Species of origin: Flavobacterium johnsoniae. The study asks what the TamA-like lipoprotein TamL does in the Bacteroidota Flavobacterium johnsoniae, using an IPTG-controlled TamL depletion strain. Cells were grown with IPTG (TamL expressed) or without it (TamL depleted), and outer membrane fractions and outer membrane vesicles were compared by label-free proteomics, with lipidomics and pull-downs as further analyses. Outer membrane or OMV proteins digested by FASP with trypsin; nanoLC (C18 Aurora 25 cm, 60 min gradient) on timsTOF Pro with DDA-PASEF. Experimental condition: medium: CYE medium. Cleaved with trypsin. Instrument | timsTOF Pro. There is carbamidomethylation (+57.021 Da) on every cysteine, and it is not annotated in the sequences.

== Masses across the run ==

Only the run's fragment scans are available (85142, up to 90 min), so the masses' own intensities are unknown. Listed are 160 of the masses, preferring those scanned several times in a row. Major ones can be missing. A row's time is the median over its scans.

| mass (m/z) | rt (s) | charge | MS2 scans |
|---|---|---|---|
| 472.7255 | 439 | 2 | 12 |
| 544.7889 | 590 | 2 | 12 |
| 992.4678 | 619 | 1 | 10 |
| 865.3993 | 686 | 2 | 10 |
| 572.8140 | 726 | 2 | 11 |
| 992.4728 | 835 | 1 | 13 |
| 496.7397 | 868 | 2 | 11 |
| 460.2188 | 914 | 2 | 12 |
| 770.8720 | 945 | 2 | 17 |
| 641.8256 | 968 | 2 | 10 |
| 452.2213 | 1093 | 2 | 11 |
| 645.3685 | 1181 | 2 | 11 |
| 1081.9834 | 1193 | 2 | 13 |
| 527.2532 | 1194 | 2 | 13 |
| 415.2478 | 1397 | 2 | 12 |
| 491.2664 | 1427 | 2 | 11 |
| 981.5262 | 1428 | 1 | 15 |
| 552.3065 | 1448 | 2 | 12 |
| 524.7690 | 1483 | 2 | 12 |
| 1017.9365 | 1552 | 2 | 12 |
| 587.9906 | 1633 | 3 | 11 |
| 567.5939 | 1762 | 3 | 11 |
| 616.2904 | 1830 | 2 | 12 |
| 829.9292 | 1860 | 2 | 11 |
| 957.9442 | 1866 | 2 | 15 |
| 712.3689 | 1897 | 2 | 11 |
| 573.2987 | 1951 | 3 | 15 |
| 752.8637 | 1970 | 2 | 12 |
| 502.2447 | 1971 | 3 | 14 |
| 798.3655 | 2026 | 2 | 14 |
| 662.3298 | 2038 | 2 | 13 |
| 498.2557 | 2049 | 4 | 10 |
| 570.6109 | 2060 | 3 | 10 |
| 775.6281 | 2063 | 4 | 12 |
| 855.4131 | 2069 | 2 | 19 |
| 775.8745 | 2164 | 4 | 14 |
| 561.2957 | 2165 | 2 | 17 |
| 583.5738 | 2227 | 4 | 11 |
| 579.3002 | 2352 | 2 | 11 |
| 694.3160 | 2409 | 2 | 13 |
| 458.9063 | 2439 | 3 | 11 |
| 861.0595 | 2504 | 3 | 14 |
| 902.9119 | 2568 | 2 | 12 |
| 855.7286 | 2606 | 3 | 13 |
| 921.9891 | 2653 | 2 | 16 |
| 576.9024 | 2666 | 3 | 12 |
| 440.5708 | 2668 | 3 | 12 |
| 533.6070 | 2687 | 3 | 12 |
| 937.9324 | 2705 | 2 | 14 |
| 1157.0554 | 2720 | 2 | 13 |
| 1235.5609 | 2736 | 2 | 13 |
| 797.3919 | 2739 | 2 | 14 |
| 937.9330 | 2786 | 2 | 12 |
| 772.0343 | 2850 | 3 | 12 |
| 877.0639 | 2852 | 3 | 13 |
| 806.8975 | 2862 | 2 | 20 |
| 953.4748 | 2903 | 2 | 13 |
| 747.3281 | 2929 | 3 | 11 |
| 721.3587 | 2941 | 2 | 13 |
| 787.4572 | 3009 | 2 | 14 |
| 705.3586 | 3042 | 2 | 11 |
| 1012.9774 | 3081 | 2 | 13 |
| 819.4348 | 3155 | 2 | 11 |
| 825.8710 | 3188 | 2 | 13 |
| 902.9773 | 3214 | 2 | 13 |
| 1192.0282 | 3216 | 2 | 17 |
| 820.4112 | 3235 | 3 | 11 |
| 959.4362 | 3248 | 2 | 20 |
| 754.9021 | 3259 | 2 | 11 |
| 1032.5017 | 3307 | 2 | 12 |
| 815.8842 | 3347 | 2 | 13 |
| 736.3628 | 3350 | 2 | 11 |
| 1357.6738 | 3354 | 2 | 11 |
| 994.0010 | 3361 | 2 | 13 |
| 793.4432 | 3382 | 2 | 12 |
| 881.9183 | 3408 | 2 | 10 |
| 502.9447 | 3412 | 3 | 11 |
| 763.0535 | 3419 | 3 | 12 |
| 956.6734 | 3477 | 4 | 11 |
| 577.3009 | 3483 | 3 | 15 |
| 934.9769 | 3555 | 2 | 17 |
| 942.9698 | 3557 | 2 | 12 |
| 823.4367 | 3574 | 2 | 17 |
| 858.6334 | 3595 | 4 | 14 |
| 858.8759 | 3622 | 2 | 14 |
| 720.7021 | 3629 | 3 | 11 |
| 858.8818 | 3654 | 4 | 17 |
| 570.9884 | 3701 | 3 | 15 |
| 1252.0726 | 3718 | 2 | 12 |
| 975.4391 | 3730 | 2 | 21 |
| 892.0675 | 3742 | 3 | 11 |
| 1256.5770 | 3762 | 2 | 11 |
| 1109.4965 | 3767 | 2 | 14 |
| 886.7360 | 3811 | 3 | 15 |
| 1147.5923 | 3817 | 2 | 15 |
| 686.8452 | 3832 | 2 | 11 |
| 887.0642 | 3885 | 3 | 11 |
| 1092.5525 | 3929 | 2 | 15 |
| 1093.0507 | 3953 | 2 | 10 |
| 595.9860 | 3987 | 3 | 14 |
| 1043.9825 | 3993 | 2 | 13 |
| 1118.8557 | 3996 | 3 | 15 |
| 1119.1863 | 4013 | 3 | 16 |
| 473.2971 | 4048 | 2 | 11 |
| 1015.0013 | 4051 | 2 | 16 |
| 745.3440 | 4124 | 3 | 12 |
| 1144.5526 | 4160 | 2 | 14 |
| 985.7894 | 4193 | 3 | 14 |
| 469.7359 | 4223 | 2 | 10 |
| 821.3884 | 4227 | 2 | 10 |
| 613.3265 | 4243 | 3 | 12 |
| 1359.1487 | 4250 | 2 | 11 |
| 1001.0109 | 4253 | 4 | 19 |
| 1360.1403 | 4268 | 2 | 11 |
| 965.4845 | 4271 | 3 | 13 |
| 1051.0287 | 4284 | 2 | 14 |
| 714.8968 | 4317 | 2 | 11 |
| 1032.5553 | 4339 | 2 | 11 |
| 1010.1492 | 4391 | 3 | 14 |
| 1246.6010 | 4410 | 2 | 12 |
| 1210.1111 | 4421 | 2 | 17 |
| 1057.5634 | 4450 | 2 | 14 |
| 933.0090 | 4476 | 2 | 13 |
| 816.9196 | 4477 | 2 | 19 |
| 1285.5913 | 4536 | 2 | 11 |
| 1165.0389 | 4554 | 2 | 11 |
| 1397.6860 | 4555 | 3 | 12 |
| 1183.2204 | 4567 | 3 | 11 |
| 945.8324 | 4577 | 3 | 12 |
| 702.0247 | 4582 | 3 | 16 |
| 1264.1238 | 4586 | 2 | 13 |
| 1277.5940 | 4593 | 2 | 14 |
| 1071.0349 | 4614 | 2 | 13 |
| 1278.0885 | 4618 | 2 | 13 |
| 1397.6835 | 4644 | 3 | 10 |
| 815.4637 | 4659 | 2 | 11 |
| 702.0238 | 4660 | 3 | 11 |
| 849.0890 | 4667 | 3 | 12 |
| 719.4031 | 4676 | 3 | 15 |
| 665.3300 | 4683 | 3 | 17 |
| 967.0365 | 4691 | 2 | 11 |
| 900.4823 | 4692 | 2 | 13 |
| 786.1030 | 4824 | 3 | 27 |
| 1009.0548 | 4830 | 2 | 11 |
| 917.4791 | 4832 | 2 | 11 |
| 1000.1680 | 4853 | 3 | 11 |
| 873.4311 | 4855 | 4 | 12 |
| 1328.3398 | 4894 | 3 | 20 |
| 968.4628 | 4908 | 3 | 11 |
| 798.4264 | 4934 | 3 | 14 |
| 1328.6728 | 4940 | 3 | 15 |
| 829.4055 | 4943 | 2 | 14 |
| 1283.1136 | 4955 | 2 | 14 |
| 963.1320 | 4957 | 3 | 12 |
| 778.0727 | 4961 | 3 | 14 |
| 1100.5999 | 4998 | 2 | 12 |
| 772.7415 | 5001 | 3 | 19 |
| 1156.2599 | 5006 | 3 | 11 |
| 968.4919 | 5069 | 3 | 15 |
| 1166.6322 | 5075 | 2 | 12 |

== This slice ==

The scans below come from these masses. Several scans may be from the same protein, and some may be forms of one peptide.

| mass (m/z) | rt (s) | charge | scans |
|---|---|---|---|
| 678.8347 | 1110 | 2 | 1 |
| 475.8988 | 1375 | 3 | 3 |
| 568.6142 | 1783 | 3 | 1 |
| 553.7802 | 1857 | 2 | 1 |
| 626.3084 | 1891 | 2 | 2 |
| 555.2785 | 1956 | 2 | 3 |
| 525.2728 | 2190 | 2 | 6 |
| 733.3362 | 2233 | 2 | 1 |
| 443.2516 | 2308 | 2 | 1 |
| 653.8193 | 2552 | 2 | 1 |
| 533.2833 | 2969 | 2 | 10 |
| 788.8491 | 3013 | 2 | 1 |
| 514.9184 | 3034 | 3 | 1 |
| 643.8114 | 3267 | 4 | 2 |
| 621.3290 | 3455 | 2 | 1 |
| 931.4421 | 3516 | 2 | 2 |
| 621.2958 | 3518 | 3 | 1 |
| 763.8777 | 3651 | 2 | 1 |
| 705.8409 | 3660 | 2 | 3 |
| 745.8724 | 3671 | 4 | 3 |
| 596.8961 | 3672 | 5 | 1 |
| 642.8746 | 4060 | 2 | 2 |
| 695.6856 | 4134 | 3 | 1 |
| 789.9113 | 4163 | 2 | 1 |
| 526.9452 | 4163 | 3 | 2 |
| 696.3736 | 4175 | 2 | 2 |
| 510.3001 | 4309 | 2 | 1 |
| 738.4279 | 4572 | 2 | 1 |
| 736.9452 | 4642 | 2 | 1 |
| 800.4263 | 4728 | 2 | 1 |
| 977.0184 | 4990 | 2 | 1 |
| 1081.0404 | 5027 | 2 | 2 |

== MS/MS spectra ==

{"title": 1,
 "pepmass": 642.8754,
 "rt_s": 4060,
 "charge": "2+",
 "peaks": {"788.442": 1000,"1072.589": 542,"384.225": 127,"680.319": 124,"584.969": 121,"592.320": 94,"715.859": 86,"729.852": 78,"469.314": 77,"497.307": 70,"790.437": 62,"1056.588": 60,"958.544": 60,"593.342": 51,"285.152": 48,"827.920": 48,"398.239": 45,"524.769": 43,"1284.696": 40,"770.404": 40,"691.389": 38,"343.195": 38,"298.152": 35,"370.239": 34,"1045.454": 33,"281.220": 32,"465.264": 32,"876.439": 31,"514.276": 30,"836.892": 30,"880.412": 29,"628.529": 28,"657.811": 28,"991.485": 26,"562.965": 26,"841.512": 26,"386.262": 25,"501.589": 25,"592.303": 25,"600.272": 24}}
Possible identities:
#1 VIGGGLPVGAFAAR, 99%
Protein: Glutamate-1-semialdehyde 2,1-aminomutase (hemL, A5FIM3)
Labelled peaks: y8 = 788.442, y12 = 1072.589, b5 = 384.225, y6 = 592.320, a6 = 469.314, b6 = 497.307, y10 = 958.544, y13++ = 593.342, y7 = 691.389

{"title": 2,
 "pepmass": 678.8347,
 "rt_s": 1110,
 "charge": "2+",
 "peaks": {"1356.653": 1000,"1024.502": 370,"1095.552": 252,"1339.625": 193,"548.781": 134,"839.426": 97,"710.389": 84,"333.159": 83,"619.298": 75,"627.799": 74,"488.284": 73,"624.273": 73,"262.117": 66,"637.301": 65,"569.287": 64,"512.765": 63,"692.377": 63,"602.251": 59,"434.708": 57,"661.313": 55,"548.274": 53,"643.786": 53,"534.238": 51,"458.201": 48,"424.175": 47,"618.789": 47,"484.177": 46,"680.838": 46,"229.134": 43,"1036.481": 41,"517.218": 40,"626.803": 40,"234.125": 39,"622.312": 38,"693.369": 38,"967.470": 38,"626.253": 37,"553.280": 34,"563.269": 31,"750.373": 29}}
Possible identities:
#1 NFAGQEFGSGSKK, 90%
Protein: Hypothetical lipoprotein (Fjoh_1666, A5FJC3)
Labelled peaks: precursor = 1356.653, y10 = 1024.502, y11 = 1095.552, y8 = 839.426, y7 = 710.389, b3 = 333.159, y5-H2O = 488.284, b2 = 262.117, y10++ = 512.765, y7-H2O = 692.377, y11++ = 548.274, a2 = 234.125, y7-NH3 = 693.369, y9 = 967.470

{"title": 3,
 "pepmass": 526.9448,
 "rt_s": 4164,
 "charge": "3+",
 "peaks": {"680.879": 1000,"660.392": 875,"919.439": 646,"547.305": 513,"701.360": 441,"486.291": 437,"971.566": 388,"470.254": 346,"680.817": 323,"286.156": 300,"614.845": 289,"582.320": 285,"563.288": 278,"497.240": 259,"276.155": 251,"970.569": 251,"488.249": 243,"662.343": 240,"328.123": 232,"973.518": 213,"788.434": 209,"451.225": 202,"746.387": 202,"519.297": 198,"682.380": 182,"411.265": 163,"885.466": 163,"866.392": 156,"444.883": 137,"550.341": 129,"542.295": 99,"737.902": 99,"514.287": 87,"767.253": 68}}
Possible identities:
#1 SMDFKPNVLSALEK, 90%
Protein: Hypothetical lipoprotein (Fjoh_1666, A5FJC3)
Labelled peaks: y12++ = 680.879, y6 = 660.392, b8 = 919.439, y5 = 547.305, y11-NH3++ = 614.845, int PNVLSA = 582.320, y2 = 276.155, y9 = 970.569, int DFKP = 488.249, y13++ = 746.387

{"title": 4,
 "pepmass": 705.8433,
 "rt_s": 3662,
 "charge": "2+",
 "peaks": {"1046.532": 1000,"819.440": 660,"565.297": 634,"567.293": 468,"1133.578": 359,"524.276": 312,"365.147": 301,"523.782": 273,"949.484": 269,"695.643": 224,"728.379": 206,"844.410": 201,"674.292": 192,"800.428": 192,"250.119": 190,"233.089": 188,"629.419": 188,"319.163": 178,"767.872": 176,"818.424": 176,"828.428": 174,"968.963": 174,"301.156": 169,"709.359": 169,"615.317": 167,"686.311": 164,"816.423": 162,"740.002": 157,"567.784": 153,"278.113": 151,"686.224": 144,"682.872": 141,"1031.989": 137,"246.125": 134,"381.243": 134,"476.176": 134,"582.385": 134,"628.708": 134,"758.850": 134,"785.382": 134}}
Possible identities:
#1 NYSPMPGVFVN[Deamidated]GK, 65%
Protein: Hypothetical lipoprotein (Fjoh_1666, A5FJC3), if the peptide is right
Labelled peaks: y10 = 1046.532, y5 = 565.297, y11++ = 567.293, y11 = 1133.578, b3 = 365.147, y9 = 949.484, a2 = 250.119, y3 = 319.163, int PGVFVN[Deamidated] = 615.317, b2 = 278.113

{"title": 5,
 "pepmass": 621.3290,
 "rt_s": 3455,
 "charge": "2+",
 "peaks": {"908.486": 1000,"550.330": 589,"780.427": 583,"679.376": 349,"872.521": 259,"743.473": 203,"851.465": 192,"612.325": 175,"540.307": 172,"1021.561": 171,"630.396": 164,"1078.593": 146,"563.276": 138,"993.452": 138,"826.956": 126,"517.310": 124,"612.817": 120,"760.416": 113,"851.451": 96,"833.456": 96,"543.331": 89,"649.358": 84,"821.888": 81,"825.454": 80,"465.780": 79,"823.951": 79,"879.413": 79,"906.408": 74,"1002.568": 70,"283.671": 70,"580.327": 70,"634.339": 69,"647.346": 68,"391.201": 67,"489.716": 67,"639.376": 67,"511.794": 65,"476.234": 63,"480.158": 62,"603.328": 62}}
Possible identities:
#1 YGLGATEVYIR, 99%
Protein: Smr domain-containing protein (SAMN05444388_105254, A0A1M5P6Y6)
Labelled peaks: y8 = 908.486, y4 = 550.330, y6 = 780.427, y5 = 679.376, y7 = 851.465, precursor-H2O++ = 612.325, y9 = 1021.561, y10 = 1078.593, b6 = 563.276, precursor-NH3++ = 612.817, y7-H2O = 833.456, b4 = 391.201

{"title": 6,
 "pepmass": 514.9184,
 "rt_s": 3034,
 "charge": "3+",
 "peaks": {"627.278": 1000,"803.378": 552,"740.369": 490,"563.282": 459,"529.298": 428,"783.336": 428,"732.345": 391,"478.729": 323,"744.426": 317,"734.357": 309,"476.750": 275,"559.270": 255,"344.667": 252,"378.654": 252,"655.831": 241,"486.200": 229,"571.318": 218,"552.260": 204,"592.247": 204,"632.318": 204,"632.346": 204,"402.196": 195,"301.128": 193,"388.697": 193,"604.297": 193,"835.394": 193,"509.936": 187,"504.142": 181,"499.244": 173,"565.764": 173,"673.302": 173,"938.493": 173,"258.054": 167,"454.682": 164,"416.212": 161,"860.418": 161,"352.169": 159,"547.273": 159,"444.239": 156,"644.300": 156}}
Possible identities:
#1 VFHYGQAIFEGM[Oxidation]K, 90%
Protein: Branched-chain-amino-acid aminotransferase (Fjoh_4770, A5FAK5)
Labelled peaks: y5 = 627.278, b7 = 803.378, y6 = 740.369, y5-CH4SO = 563.282, b6 = 732.345, b7++ = 402.196, b5 = 604.297, y4-CH4SO = 416.212, b4 = 547.273

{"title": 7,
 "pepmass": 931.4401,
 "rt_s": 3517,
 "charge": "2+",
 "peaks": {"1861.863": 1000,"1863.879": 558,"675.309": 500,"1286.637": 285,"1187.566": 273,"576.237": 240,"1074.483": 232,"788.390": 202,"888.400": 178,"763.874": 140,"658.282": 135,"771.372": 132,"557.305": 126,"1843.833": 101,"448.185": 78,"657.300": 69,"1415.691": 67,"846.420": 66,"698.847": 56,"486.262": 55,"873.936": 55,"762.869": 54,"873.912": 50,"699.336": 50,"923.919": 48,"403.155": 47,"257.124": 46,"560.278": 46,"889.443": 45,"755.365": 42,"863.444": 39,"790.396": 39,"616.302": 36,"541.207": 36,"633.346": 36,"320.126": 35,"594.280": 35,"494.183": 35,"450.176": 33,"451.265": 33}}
Possible identities:
#1 DGFQQVIWTDDATHTK, 99%
Protein: Branched-chain-amino-acid aminotransferase (Fjoh_4770, A5FAK5)
Labelled peaks: precursor = 1861.863, b6 = 675.309, y11 = 1286.637, y10 = 1187.566, b5 = 576.237, y9 = 1074.483, b7 = 788.390, y8 = 888.400, b6-NH3 = 658.282, b7-NH3 = 771.372, y5 = 557.305, b4 = 448.185, b6-H2O = 657.300, y12-H2O++ = 698.847, y4 = 486.262, y15++ = 873.936, y13-H2O++ = 762.869, y12-NH3++ = 699.336, int QQ = 257.124, b3 = 320.126, y10++ = 594.280

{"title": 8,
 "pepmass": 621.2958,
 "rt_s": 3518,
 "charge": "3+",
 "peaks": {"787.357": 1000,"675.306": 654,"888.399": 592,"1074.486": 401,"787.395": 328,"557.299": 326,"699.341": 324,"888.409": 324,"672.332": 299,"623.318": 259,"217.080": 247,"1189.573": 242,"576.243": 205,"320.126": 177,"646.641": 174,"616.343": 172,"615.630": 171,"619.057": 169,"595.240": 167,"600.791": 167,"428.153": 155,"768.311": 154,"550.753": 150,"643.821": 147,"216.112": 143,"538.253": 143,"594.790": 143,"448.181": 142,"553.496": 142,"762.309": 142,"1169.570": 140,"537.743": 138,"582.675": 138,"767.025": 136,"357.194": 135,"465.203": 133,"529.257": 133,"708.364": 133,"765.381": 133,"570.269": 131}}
Same neutral mass as scan 7, in a different charge state and at about the same time. Shared peaks include that scan's b3, b4, b5, b6, y5, y8 and y9.
Possible identities:
#1 DGFQQVIWTDDATHTK, 99%
Protein: Branched-chain-amino-acid aminotransferase (Fjoh_4770, A5FAK5)
Labelled peaks: y7 = 787.357, b6 = 675.306, y9 = 1074.486, y5 = 557.299, y12-NH3++ = 699.341, y8 = 888.409, y6 = 672.332, int TD = 217.080, b5 = 576.243, b3 = 320.126, precursor-NH3+++ = 615.630, y11++ = 643.821, b4 = 448.181, y10-H2O = 1169.570, y9++ = 537.743

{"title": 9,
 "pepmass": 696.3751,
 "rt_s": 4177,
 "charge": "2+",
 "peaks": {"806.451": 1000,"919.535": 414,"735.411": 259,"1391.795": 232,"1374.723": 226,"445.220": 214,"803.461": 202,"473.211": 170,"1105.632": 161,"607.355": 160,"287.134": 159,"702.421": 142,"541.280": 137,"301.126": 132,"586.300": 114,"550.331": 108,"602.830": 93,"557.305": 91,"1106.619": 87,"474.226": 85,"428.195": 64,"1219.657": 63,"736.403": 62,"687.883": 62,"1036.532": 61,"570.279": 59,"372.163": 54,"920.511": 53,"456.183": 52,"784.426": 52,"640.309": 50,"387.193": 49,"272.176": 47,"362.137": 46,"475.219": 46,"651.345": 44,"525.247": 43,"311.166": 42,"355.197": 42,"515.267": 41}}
Possible identities:
#1 TANWLAQGYVLR, 99%
Protein: Hypothetical lipoprotein (Fjoh_1666, A5FJC3)
Labelled peaks: y7 = 806.451, y8 = 919.535, y6 = 735.411, a4 = 445.220, b4 = 473.211, y5 = 607.355, b3 = 287.134, int NW = 301.126, b5 = 586.300, y4 = 550.331, y10 = 1219.657, int ANW = 372.163, b4-NH3 = 456.183, b6-NH3 = 640.309

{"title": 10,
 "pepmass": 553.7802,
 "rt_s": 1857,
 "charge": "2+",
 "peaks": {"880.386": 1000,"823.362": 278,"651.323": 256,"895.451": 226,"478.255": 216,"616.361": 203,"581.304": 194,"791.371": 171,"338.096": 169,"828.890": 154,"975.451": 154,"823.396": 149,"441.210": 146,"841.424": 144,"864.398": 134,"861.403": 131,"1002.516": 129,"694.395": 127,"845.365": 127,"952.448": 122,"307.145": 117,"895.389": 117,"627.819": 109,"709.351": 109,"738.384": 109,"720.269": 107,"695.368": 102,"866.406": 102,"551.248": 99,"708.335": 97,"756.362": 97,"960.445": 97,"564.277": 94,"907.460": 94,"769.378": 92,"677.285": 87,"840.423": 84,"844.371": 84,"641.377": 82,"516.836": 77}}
Possible identities:
#1 LLGDGSSLGCK, 99%
Protein: Glucose-1-phosphate thymidylyltransferase (Fjoh_0331, A5FN46)
Labelled peaks: y9 = 880.386, y8 = 823.362, y6 = 651.323, y10-H2O = 975.451, y2 = 307.145, y7 = 708.335, b10 = 960.445, y5 = 564.277

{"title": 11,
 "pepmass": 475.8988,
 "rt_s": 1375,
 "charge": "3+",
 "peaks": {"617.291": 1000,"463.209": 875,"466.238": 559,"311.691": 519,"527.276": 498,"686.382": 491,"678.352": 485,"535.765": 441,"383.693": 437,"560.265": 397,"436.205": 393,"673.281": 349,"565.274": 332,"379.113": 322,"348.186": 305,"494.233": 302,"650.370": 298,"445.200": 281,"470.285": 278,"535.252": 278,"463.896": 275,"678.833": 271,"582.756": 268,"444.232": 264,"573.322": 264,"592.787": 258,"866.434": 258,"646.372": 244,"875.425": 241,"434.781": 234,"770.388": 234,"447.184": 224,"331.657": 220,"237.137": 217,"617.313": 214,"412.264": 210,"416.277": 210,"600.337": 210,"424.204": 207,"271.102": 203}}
Possible identities: no reliable match

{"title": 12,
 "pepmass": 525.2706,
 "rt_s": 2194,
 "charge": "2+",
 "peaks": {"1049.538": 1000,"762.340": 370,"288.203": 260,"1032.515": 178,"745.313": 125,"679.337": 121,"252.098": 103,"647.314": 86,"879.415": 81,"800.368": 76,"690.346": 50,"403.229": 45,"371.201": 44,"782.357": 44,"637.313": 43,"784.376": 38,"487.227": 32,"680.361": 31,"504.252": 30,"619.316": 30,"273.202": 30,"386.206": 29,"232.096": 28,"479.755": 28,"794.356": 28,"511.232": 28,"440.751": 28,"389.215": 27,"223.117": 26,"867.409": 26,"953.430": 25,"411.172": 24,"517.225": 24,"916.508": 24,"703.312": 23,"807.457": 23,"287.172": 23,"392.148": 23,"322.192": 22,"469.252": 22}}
Possible identities:
#1 RVDFEDLR, 98%
Protein: Agmatine deiminase (SAMN05444388_104171, A0A1M6V0T3)
Labelled peaks: precursor = 1049.538, b6 = 762.340, y2 = 288.203, b6-NH3 = 745.313, y5 = 679.337, b5 = 647.314, y3 = 403.229, b3 = 371.201, a5 = 619.316, y3-NH3 = 386.206, int DFE = 392.148

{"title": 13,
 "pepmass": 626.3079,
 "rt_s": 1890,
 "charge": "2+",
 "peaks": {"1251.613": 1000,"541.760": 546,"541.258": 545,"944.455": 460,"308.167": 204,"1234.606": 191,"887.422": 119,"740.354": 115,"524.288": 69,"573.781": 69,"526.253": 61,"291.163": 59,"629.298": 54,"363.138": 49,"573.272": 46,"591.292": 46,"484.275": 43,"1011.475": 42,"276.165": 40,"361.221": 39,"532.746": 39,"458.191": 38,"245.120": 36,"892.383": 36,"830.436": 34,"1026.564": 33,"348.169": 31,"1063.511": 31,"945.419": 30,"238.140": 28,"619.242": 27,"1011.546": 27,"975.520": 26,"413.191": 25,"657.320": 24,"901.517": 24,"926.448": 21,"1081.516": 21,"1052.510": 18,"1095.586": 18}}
Possible identities:
#1 AVHGFDTYVSR, 99%
Protein: Uncharacterized protein (SAMN05444388_104162, A0A1M5MFV1)
Labelled peaks: precursor = 1251.613, y9++ isotope = 541.760, y9++ = 541.258, y8 = 944.455, b3 = 308.167, y7 = 887.422, y6 = 740.354, y4 = 524.288, y3 = 361.221, y9-NH3++ = 532.746, y2-NH3 = 245.120, y9-H2O = 1063.511, y8-H2O = 926.448, y9 = 1081.516

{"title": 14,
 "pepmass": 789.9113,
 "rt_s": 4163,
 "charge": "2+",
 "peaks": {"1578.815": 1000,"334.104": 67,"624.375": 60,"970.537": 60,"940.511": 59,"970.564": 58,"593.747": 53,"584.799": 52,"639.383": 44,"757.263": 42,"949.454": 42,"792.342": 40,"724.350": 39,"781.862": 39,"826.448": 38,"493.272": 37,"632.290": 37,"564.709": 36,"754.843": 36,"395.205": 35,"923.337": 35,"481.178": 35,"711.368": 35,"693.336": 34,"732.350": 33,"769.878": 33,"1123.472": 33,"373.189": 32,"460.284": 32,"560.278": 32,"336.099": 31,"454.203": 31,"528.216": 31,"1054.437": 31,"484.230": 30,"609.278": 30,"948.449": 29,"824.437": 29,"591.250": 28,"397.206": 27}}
Possible identities:
#1 SMDFKPNVLSALEK, 90%
Protein: Hypothetical lipoprotein (Fjoh_1666, A5FJC3)
Labelled peaks: b3 = 334.104, y9 = 970.564, b4 = 481.178, y4 = 460.284, b10++ = 560.278, b5 = 609.278, b5-H2O = 591.250

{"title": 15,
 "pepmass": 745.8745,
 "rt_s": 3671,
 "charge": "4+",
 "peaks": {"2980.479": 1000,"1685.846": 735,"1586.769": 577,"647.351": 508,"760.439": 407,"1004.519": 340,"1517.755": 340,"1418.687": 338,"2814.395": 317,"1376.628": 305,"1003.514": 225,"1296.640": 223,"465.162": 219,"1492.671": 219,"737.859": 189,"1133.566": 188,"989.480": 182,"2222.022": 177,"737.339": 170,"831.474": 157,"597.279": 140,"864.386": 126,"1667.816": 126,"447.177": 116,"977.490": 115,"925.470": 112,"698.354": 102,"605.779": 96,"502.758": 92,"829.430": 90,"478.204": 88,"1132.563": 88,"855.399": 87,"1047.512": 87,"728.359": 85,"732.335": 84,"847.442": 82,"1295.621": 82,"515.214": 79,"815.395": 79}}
Possible identities:
#1 APHDGYVINANHSPIVYEGDAIYHISK, 90%
Protein: Succinylglutamate desuccinylase/aspartoacylase (Fjoh_0725, A5FM02)
Labelled peaks: b16 = 1685.846, b15 = 1586.769, y5 = 647.351, y6 = 760.439, b13 = 1376.628, y9 = 1003.514, int YEGD = 465.162, b18++ = 989.480, b14++ = 737.339, y7 = 831.474, b16-H2O = 1667.816, b5 = 478.204, y10 = 1132.563, y11 = 1295.621

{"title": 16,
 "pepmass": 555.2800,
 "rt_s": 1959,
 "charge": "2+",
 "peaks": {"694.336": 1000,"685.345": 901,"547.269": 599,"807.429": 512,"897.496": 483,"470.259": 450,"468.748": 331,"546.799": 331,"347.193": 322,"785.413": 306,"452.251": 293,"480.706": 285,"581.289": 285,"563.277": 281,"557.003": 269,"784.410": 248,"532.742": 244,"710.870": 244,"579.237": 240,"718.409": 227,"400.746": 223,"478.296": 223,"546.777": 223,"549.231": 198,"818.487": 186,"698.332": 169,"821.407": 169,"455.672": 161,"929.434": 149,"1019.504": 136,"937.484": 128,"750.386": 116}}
Possible identities:
#1 SSQLFAEAEK, 90%
Protein: Glutamate-1-semialdehyde 2,1-aminomutase (hemL, A5FIM3)
Labelled peaks: y6 = 694.336, y5 = 547.269, y7 = 807.429, y3 = 347.193, b5 = 563.277

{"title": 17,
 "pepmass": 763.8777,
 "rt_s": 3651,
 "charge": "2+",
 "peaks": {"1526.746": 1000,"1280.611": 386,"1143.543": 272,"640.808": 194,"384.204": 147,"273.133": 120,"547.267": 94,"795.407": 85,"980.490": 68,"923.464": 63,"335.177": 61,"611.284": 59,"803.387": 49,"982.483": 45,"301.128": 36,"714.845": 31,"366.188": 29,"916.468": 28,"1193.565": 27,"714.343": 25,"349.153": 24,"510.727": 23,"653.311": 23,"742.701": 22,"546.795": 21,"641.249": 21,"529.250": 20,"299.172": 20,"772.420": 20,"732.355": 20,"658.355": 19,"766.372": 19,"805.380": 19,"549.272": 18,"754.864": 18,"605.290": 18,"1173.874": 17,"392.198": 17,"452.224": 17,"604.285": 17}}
Against scan 6, the neutral mass is about 15.99 Da lighter. The peaks in common include that scan's b4, b5, b6 and b7. Shifted by that mass: that scan's y5 to 611.284.
Possible identities:
#1 VFHYGQAIFEGMK, 99%
Protein: Branched-chain-amino-acid aminotransferase (Fjoh_4770, A5FAK5)
Labelled peaks: precursor = 1526.746, y11 = 1280.611, y10 = 1143.543, y11++ = 640.808, b3 = 384.204, int HY-CO = 273.133, b4 = 547.267, y7 = 795.407, y9 = 980.490, y8 = 923.464, y3 = 335.177, y5 = 611.284, b7 = 803.387, int HY = 301.128, y12++ isotope = 714.845, b3-H2O = 366.188, b8 = 916.468, y12++ = 714.343, int YGQ = 349.153, b4-H2O = 529.250, b6 = 732.355, precursor-H2O++ = 754.864, b5 = 604.285

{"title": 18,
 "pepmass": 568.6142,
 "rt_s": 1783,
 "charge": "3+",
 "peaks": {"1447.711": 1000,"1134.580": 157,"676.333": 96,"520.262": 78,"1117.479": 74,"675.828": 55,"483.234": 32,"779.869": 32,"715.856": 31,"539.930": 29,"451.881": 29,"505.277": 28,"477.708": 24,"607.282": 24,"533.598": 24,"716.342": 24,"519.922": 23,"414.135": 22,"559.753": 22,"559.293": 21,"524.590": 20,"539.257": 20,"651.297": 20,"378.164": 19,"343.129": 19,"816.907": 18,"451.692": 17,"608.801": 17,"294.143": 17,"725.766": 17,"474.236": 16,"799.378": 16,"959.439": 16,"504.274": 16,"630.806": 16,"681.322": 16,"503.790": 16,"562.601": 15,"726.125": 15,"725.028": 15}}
Possible identities:
#1 AGQPTDERPEEYLAK, 90%
Protein: Uncharacterized protein (SAMN05444388_106107, A0A1M5PY82)
Labelled peaks: y12 = 1447.711, y9 = 1134.580, y11++ = 675.828, y13-NH3++ = 779.869, y12-NH3++ = 715.856, y14++ = 816.907, precursor-H2O+++ = 562.601

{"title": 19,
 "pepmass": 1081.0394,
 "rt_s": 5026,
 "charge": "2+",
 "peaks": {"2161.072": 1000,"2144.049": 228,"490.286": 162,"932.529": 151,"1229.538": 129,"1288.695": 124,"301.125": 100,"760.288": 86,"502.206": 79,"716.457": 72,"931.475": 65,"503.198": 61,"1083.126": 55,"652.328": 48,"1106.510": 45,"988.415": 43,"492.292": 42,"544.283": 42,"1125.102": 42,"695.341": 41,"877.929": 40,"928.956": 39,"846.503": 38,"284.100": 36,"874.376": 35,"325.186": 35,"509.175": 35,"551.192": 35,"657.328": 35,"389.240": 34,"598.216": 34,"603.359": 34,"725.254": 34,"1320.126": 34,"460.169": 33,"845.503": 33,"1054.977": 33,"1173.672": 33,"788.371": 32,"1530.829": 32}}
Possible identities:
#1 NWNSEEIDQISELITELK, 99%
Protein: Thymidylate synthase (thyA, A5FJV8)
Labelled peaks: precursor = 2161.072, y4 = 490.286, y8 = 932.529, b10 = 1229.538, y11 = 1288.695, b2 = 301.125, b6 = 760.288, b4 = 502.206, y6 = 716.457, b8 = 988.415, b2-NH3 = 284.100, y3 = 389.240, int NSEE = 460.169, y7 = 845.503, y10 = 1173.672, y13 = 1530.829

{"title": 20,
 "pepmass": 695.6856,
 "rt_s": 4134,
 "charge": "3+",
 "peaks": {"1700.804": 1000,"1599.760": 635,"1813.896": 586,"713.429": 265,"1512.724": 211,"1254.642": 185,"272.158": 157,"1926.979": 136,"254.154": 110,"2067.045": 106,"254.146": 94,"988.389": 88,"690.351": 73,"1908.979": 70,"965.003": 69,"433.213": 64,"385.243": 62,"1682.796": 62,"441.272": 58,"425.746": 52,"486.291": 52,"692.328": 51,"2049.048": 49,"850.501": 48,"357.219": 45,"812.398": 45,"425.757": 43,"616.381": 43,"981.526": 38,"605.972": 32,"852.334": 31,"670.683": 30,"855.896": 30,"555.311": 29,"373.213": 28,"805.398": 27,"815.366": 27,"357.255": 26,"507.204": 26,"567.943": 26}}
Possible identities:
#1 GTLLTSEECLMHPTIQVR, 99%
Protein: Agmatine deiminase (SAMN05444388_104171, A0A1M6V0T3)
Labelled peaks: y14 = 1700.804, y13 = 1599.760, y15 = 1813.896, y6 = 713.429, y12 = 1512.724, y10 = 1254.642, b3 = 272.158, y16 = 1926.979, b3-H2O = 254.146, y16-H2O = 1908.979, b4 = 385.243, y14-H2O = 1682.796, y7++ = 425.746, b5 = 486.291, y6++ = 357.219, y5 = 616.381, y8 = 981.526, b6-H2O = 555.311

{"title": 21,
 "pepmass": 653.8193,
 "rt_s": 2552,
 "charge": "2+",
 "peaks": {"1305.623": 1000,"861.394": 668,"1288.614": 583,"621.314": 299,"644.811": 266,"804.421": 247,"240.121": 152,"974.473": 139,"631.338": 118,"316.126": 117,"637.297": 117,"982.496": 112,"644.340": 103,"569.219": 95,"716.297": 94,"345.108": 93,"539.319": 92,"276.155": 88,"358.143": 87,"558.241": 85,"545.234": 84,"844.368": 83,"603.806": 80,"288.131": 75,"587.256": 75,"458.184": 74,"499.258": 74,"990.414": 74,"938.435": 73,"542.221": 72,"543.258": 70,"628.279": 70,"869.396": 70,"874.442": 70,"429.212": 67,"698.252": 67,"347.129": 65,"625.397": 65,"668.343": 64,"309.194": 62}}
Possible identities:
#1 QGFIDDNQLEK, 90%
Protein: Glucose-1-phosphate thymidylyltransferase (Fjoh_0331, A5FN46)
Labelled peaks: y7 = 861.394, precursor-H2O++ = 644.811, y8 = 974.473, y5 = 631.338, b3-NH3 = 316.126, y2 = 276.155, y7-NH3 = 844.368, b5-H2O = 543.258, b4-NH3 = 429.212

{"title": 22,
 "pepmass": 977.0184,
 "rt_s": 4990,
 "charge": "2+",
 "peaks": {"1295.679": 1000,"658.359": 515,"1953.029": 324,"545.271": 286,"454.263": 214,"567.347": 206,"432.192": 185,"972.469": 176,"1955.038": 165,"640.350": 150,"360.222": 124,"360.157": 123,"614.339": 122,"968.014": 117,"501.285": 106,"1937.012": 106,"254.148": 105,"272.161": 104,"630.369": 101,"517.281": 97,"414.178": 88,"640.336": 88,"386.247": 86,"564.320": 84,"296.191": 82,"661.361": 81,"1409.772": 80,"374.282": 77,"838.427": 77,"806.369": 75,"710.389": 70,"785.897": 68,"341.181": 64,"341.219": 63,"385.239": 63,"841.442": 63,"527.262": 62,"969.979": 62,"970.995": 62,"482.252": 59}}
Possible identities:
#1 GTIICIPIINMYGFVNK, 90%
Protein: Succinylglutamate desuccinylase/aspartoacylase (Fjoh_0725, A5FM02)
Labelled peaks: y11 = 1295.679, b6 = 658.359, precursor = 1953.029, b5 = 545.271, y8 = 972.469, b6-H2O = 640.350, y3 = 360.222, precursor-H2O++ = 968.014, b3-H2O = 254.148, b3 = 272.161, a5 = 517.281, y5 = 564.320, int IIN = 341.219, b4 = 385.239, y14++ = 841.442, b5-H2O = 527.262

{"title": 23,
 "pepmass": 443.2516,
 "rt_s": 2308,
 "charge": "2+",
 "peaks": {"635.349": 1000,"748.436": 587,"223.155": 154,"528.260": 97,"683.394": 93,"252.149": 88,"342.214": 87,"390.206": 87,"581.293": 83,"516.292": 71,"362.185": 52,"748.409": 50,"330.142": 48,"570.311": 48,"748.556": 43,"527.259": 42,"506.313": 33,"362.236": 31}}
Possible identities:
#1 HIEFAIR, 99%
Protein: Smr domain-containing protein (SAMN05444388_105254, A0A1M5P6Y6)
Labelled peaks: y5 = 635.349, y6 = 748.436, a2 = 223.155, y3-NH3 = 342.214, b3-H2O = 362.185, b4 = 527.259, y4 = 506.313

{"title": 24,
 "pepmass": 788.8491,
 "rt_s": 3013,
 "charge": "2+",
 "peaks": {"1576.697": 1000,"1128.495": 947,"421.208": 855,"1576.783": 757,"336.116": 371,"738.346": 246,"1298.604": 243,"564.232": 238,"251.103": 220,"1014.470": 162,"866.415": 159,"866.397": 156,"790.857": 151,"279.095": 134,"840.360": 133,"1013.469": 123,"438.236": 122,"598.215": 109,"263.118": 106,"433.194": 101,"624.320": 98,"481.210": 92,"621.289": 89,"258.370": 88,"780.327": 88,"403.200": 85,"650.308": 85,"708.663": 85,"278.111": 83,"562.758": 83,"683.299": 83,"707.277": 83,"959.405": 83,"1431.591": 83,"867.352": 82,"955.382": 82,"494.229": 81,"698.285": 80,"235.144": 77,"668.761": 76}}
Possible identities:
#1 YDGIDFQDANYQK, 99%
Protein: Smr domain-containing protein (SAMN05444388_105254, A0A1M5P6Y6)
Labelled peaks: precursor = 1576.697, y9 = 1128.495, y3-NH3 = 421.208, b3 = 336.116, y6 = 738.346, y11 = 1298.604, b5 = 564.232, a2 = 251.103, y7 = 866.397, b2 = 279.095, y8 = 1013.469, y3 = 438.236, y10++ = 621.289, precursor-NH3++ = 780.327

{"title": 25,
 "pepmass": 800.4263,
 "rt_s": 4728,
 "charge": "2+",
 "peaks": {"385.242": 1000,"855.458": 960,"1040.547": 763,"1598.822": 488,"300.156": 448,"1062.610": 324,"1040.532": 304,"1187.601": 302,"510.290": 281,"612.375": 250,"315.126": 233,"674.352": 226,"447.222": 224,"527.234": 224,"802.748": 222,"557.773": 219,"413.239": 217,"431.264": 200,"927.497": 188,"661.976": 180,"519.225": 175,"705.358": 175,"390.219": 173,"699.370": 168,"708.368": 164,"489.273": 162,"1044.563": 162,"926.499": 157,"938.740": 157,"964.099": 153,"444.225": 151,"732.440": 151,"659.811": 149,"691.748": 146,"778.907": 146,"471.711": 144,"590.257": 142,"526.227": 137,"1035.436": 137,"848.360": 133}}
Possible identities:
#1 LADIFNAPFTLYSK, 99%
Protein: Succinylglutamate desuccinylase/aspartoacylase (Fjoh_0725, A5FM02)
Labelled peaks: a4 = 385.242, y7 = 855.458, y9 = 1040.547, b3 = 300.156, y10 = 1187.601, y4 = 510.290, b6 = 674.352, int ADIF = 447.222, b4 = 413.239, y12-H2O++ = 699.370, y12++ = 708.368, y8 = 926.499

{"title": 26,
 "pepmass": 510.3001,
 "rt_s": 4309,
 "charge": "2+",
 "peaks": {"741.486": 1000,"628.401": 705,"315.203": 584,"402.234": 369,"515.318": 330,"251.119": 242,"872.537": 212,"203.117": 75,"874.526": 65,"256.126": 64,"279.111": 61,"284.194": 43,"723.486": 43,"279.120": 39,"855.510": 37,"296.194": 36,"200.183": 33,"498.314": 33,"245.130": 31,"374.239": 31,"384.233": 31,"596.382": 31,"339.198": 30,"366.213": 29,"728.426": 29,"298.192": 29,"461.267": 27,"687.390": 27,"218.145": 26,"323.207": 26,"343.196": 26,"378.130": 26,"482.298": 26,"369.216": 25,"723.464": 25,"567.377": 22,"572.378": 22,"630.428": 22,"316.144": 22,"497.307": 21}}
Possible identities:
#1 FMILLSPAK, 99%
Protein: Branched-chain-amino-acid aminotransferase (Fjoh_4770, A5FAK5)
Labelled peaks: y7 = 741.486, y6 = 628.401, y3 = 315.203, y4 = 402.234, y5 = 515.318, a2 = 251.119, int MI = 245.130, b6-H2O = 687.390, y5-H2O = 497.307

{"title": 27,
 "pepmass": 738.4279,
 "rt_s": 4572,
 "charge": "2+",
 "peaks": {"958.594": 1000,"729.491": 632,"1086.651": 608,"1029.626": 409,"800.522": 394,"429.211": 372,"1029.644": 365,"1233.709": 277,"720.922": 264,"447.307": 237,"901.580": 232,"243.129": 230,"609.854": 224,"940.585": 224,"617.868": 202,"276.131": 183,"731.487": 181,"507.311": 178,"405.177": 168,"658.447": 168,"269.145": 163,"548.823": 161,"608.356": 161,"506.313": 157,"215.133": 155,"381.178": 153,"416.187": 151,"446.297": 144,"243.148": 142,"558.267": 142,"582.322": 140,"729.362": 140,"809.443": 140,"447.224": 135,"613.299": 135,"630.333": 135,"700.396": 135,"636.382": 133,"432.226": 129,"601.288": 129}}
Possible identities:
#1 EIFGAGTAAVISVIK, 99%
Protein: Branched-chain-amino-acid aminotransferase (Fjoh_4770, A5FAK5)
Labelled peaks: y10 = 958.594, y7 = 729.491, y12 = 1086.651, y11 = 1029.626, y8 = 800.522, b4-H2O = 429.211, y13 = 1233.709, y9 = 901.580, b2 = 243.129, y10-H2O = 940.585, y6 = 658.447, y13-H2O++ = 608.356, y11-H2O++ = 506.313, y4 = 446.297, b8-H2O = 729.362, b4 = 447.224

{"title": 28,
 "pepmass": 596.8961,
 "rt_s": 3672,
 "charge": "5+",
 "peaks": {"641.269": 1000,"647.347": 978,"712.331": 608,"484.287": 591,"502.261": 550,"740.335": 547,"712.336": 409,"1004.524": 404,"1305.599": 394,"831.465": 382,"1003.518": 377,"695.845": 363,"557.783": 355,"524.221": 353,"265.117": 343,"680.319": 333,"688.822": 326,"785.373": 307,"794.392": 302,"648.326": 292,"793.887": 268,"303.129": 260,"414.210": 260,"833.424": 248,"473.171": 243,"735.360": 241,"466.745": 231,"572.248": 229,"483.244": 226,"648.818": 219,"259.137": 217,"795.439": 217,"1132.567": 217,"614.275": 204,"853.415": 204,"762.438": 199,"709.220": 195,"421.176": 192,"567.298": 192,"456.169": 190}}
Same neutral mass as scan 15, at another charge and at about the same time. The peaks in common include that scan's y5, y7, y9 and y10.
Possible identities:
#1 APHDGYVINANHSPIVYEGDAIYHISK, 90%
Protein: Succinylglutamate desuccinylase/aspartoacylase (Fjoh_0725, A5FM02)
Labelled peaks: b6 = 641.269, y5 = 647.347, y4 = 484.287, y9++ = 502.261, b7 = 740.335, a7 = 712.336, y9 isotope = 1004.524, y7 = 831.465, y9 = 1003.518, y10-H2O++ = 557.783, b13-NH3++ = 680.319, b13++ = 688.822, b15-NH3++ = 785.373, y14-NH3++ = 794.392, y11++ = 648.326, b15++ = 793.887, int IYH = 414.210, y10 = 1132.567, b8 = 853.415, b4 = 421.176

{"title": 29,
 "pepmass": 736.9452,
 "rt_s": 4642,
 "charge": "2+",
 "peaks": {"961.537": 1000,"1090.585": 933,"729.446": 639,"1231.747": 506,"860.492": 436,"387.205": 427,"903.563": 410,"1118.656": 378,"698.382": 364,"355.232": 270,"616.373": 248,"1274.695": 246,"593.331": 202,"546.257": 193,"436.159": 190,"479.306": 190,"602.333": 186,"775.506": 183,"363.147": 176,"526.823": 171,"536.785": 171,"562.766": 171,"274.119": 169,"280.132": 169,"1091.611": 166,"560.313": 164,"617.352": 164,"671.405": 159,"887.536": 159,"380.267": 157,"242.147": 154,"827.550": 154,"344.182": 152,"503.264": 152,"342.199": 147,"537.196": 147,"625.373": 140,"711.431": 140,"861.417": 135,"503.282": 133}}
Possible identities:
#1 IQLTNQAIIAFIK, 90%
Protein: Hypothetical lipoprotein (Fjoh_1666, A5FJC3)
Labelled peaks: y11 = 1231.747, y8 = 903.563, y10 = 1118.656, b6 = 698.382, b3 = 355.232, y11++ = 616.373, y7 = 775.506, b2 = 242.147

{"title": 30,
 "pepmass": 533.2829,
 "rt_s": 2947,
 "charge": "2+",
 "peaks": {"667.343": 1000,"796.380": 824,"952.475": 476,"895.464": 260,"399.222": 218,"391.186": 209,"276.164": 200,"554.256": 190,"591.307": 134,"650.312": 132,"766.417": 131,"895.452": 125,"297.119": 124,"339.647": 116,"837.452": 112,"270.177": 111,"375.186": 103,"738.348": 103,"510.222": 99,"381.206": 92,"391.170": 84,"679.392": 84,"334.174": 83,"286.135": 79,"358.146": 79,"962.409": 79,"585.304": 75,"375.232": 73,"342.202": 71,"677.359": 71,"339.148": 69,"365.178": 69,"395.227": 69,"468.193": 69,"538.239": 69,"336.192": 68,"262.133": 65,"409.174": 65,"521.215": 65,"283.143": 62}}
Possible identities:
#1 LGVELYDTR, 99%
Protein: Hypothetical lipoprotein (Fjoh_1666, A5FJC3)
Labelled peaks: y5 = 667.343, y6 = 796.380, y8 = 952.475, b4 = 399.222, y3 = 391.186, y2 = 276.164, y4 = 554.256, y5-NH3 = 650.312, y7 = 895.452, b3 = 270.177, b4-H2O = 381.206, y5++ = 334.174, int VEL = 342.202

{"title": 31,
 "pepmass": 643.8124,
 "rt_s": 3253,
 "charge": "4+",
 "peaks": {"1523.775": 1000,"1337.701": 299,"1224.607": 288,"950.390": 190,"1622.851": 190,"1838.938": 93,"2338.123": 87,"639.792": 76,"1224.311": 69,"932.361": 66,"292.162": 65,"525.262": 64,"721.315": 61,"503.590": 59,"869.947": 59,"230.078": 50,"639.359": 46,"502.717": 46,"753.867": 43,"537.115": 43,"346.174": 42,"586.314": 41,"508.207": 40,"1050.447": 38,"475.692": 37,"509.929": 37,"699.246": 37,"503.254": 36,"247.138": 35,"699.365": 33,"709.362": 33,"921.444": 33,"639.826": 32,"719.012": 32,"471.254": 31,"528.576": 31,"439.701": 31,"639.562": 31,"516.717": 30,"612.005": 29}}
Possible identities:
#1 AYKDENNDVWLFRPDENYKR, 90%
Protein: Branched-chain-amino-acid aminotransferase (Fjoh_4770, A5FAK5)
Labelled peaks: y11 = 1523.775, y10 = 1337.701, y9 = 1224.607, b8 = 950.390, y12 = 1622.851, y18 = 2338.123, b8-H2O = 932.361, b6 = 721.315, int ND = 230.078, y11-NH3++ = 753.867, b3-NH3 = 346.174, b8++ = 475.692, y5 = 709.362, y7 = 921.444, precursor-NH3++++ = 639.562, b9-NH3++ = 516.717

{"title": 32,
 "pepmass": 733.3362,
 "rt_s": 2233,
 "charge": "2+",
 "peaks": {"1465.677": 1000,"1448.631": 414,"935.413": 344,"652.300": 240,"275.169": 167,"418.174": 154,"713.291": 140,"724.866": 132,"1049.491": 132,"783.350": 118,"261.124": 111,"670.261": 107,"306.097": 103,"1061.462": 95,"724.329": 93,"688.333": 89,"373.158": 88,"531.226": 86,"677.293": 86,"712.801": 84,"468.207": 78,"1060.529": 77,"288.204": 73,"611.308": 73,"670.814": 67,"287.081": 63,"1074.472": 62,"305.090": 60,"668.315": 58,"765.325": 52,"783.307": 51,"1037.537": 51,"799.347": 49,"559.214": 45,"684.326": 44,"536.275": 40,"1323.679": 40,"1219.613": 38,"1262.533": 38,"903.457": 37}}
Possible identities:
#1 CSGLLHDYNMAGK, 99%
Protein: Succinylglutamate desuccinylase/aspartoacylase (Fjoh_0725, A5FM02)
Labelled peaks: y8 = 935.413, y3 = 275.169, b4 = 418.174, b7 = 783.350, precursor-H2O++ = 724.329, y8++ = 468.207, b3-H2O = 287.081, b3 = 305.090, b6 = 668.315, b7-H2O = 765.325, b11 = 1262.533

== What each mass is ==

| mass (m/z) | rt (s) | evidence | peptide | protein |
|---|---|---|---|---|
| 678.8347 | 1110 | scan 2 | NFAGQEFGSGSKK | Hypothetical lipoprotein (A5FJC3) |
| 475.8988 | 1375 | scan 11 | no label | - |
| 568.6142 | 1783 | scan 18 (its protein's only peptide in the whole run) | AGQPTDERPEEYLAK | Uncharacterized protein (A0A1M5PY82) (rests on one peptide) |
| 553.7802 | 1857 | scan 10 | LLGDGSSLGCK | Glucose-1-phosphate thymidylyltransferase (A5FN46) |
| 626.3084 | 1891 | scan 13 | AVHGFDTYVSR | Uncharacterized protein (A0A1M5MFV1) |
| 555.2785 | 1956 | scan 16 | SSQLFAEAEK | hemL |
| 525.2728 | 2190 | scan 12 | RVDFEDLR | Agmatine deiminase (A0A1M6V0T3) |
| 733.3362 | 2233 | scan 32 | CSGLLHDYNMAGK | Succinylglutamate desuccinylase/aspartoacylase (A5FM02) |
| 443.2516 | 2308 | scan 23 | HIEFAIR | Smr domain-containing protein (A0A1M5P6Y6) |
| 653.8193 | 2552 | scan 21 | QGFIDDNQLEK | Glucose-1-phosphate thymidylyltransferase (A5FN46) |
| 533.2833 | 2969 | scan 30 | LGVELYDTR | Hypothetical lipoprotein (A5FJC3) |
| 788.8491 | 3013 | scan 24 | YDGIDFQDANYQK | Smr domain-containing protein (A0A1M5P6Y6) |
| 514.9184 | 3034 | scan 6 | VFHYGQAIFEGM[Oxidation]K | Branched-chain-amino-acid aminotransferase (A5FAK5) |
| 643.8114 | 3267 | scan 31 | AYKDENNDVWLFRPDENYKR | Branched-chain-amino-acid aminotransferase (A5FAK5) |
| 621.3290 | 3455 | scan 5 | YGLGATEVYIR | Smr domain-containing protein (A0A1M5P6Y6) |
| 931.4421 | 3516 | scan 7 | DGFQQVIWTDDATHTK | Branched-chain-amino-acid aminotransferase (A5FAK5) |
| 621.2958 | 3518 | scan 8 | DGFQQVIWTDDATHTK | Branched-chain-amino-acid aminotransferase (A5FAK5) |
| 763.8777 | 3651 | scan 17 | VFHYGQAIFEGMK | Branched-chain-amino-acid aminotransferase (A5FAK5) |
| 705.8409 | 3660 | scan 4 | NYSPMPGVFVN[Deamidated]GK (uncertain) | Hypothetical lipoprotein (A5FJC3), if the peptide is right |
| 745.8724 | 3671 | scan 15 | APHDGYVINANHSPIVYEGDAIYHISK | Succinylglutamate desuccinylase/aspartoacylase (A5FM02) |
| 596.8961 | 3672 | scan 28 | APHDGYVINANHSPIVYEGDAIYHISK | Succinylglutamate desuccinylase/aspartoacylase (A5FM02) |
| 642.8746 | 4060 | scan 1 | VIGGGLPVGAFAAR | hemL |
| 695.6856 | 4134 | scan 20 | GTLLTSEECLMHPTIQVR | Agmatine deiminase (A0A1M6V0T3) |
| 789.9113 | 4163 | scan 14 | SMDFKPNVLSALEK | Hypothetical lipoprotein (A5FJC3) |
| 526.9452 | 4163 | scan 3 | SMDFKPNVLSALEK | Hypothetical lipoprotein (A5FJC3) |
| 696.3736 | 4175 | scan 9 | TANWLAQGYVLR | Hypothetical lipoprotein (A5FJC3) |
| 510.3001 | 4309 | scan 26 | FMILLSPAK | Branched-chain-amino-acid aminotransferase (A5FAK5) |
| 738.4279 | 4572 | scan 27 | EIFGAGTAAVISVIK | Branched-chain-amino-acid aminotransferase (A5FAK5) |
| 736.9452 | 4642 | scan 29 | IQLTNQAIIAFIK | Hypothetical lipoprotein (A5FJC3) |
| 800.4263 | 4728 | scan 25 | LADIFNAPFTLYSK | Succinylglutamate desuccinylase/aspartoacylase (A5FM02) |
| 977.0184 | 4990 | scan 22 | GTIICIPIINMYGFVNK | Succinylglutamate desuccinylase/aspartoacylase (A5FM02) |
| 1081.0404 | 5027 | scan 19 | NWNSEEIDQISELITELK | thyA |

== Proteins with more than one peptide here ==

- Scans 1 and 16: 2 peptides of Glutamate-1-semialdehyde 2,1-aminomutase (hemL, A5FIM3). These scans cover residues 6-15 and 268-281 of its 428 residues.
- Scans 2, 3, 9, 14, 29 and 30: 5 peptides of Hypothetical lipoprotein (Fjoh_1666, A5FJC3). These scans cover residues 123-131, 204-217, 310-322, 384-395 and 443-455 of its 468 residues. Scan 4 may belong here too.
- Scans 5, 23 and 24: 3 peptides of Smr domain-containing protein (SAMN05444388_105254, A0A1M5P6Y6). These scans cover residues 122-128 and 156-179 of its 183 residues.
- Scans 6, 7, 8, 17, 26, 27 and 31: 5 peptides of Branched-chain-amino-acid aminotransferase (Fjoh_4770, A5FAK5). These scans cover residues 66-98, 162-170, 215-230 and 297-311 of its 356 residues.
- Scans 10 and 21: 2 peptides of Glucose-1-phosphate thymidylyltransferase (Fjoh_0331, A5FN46). These scans cover residues 64-74 and 257-267 of its 291 residues.
- Scans 12 and 20: 2 peptides of Agmatine deiminase (SAMN05444388_104171, A0A1M6V0T3). These scans cover residues 163-180 and 274-281 of its 346 residues.
- Scans 15, 22, 25, 28 and 32: 4 peptides of Succinylglutamate desuccinylase/aspartoacylase (Fjoh_0725, A5FM02). These scans cover residues 82-98, 167-180, 256-268 and 292-318 of its 326 residues.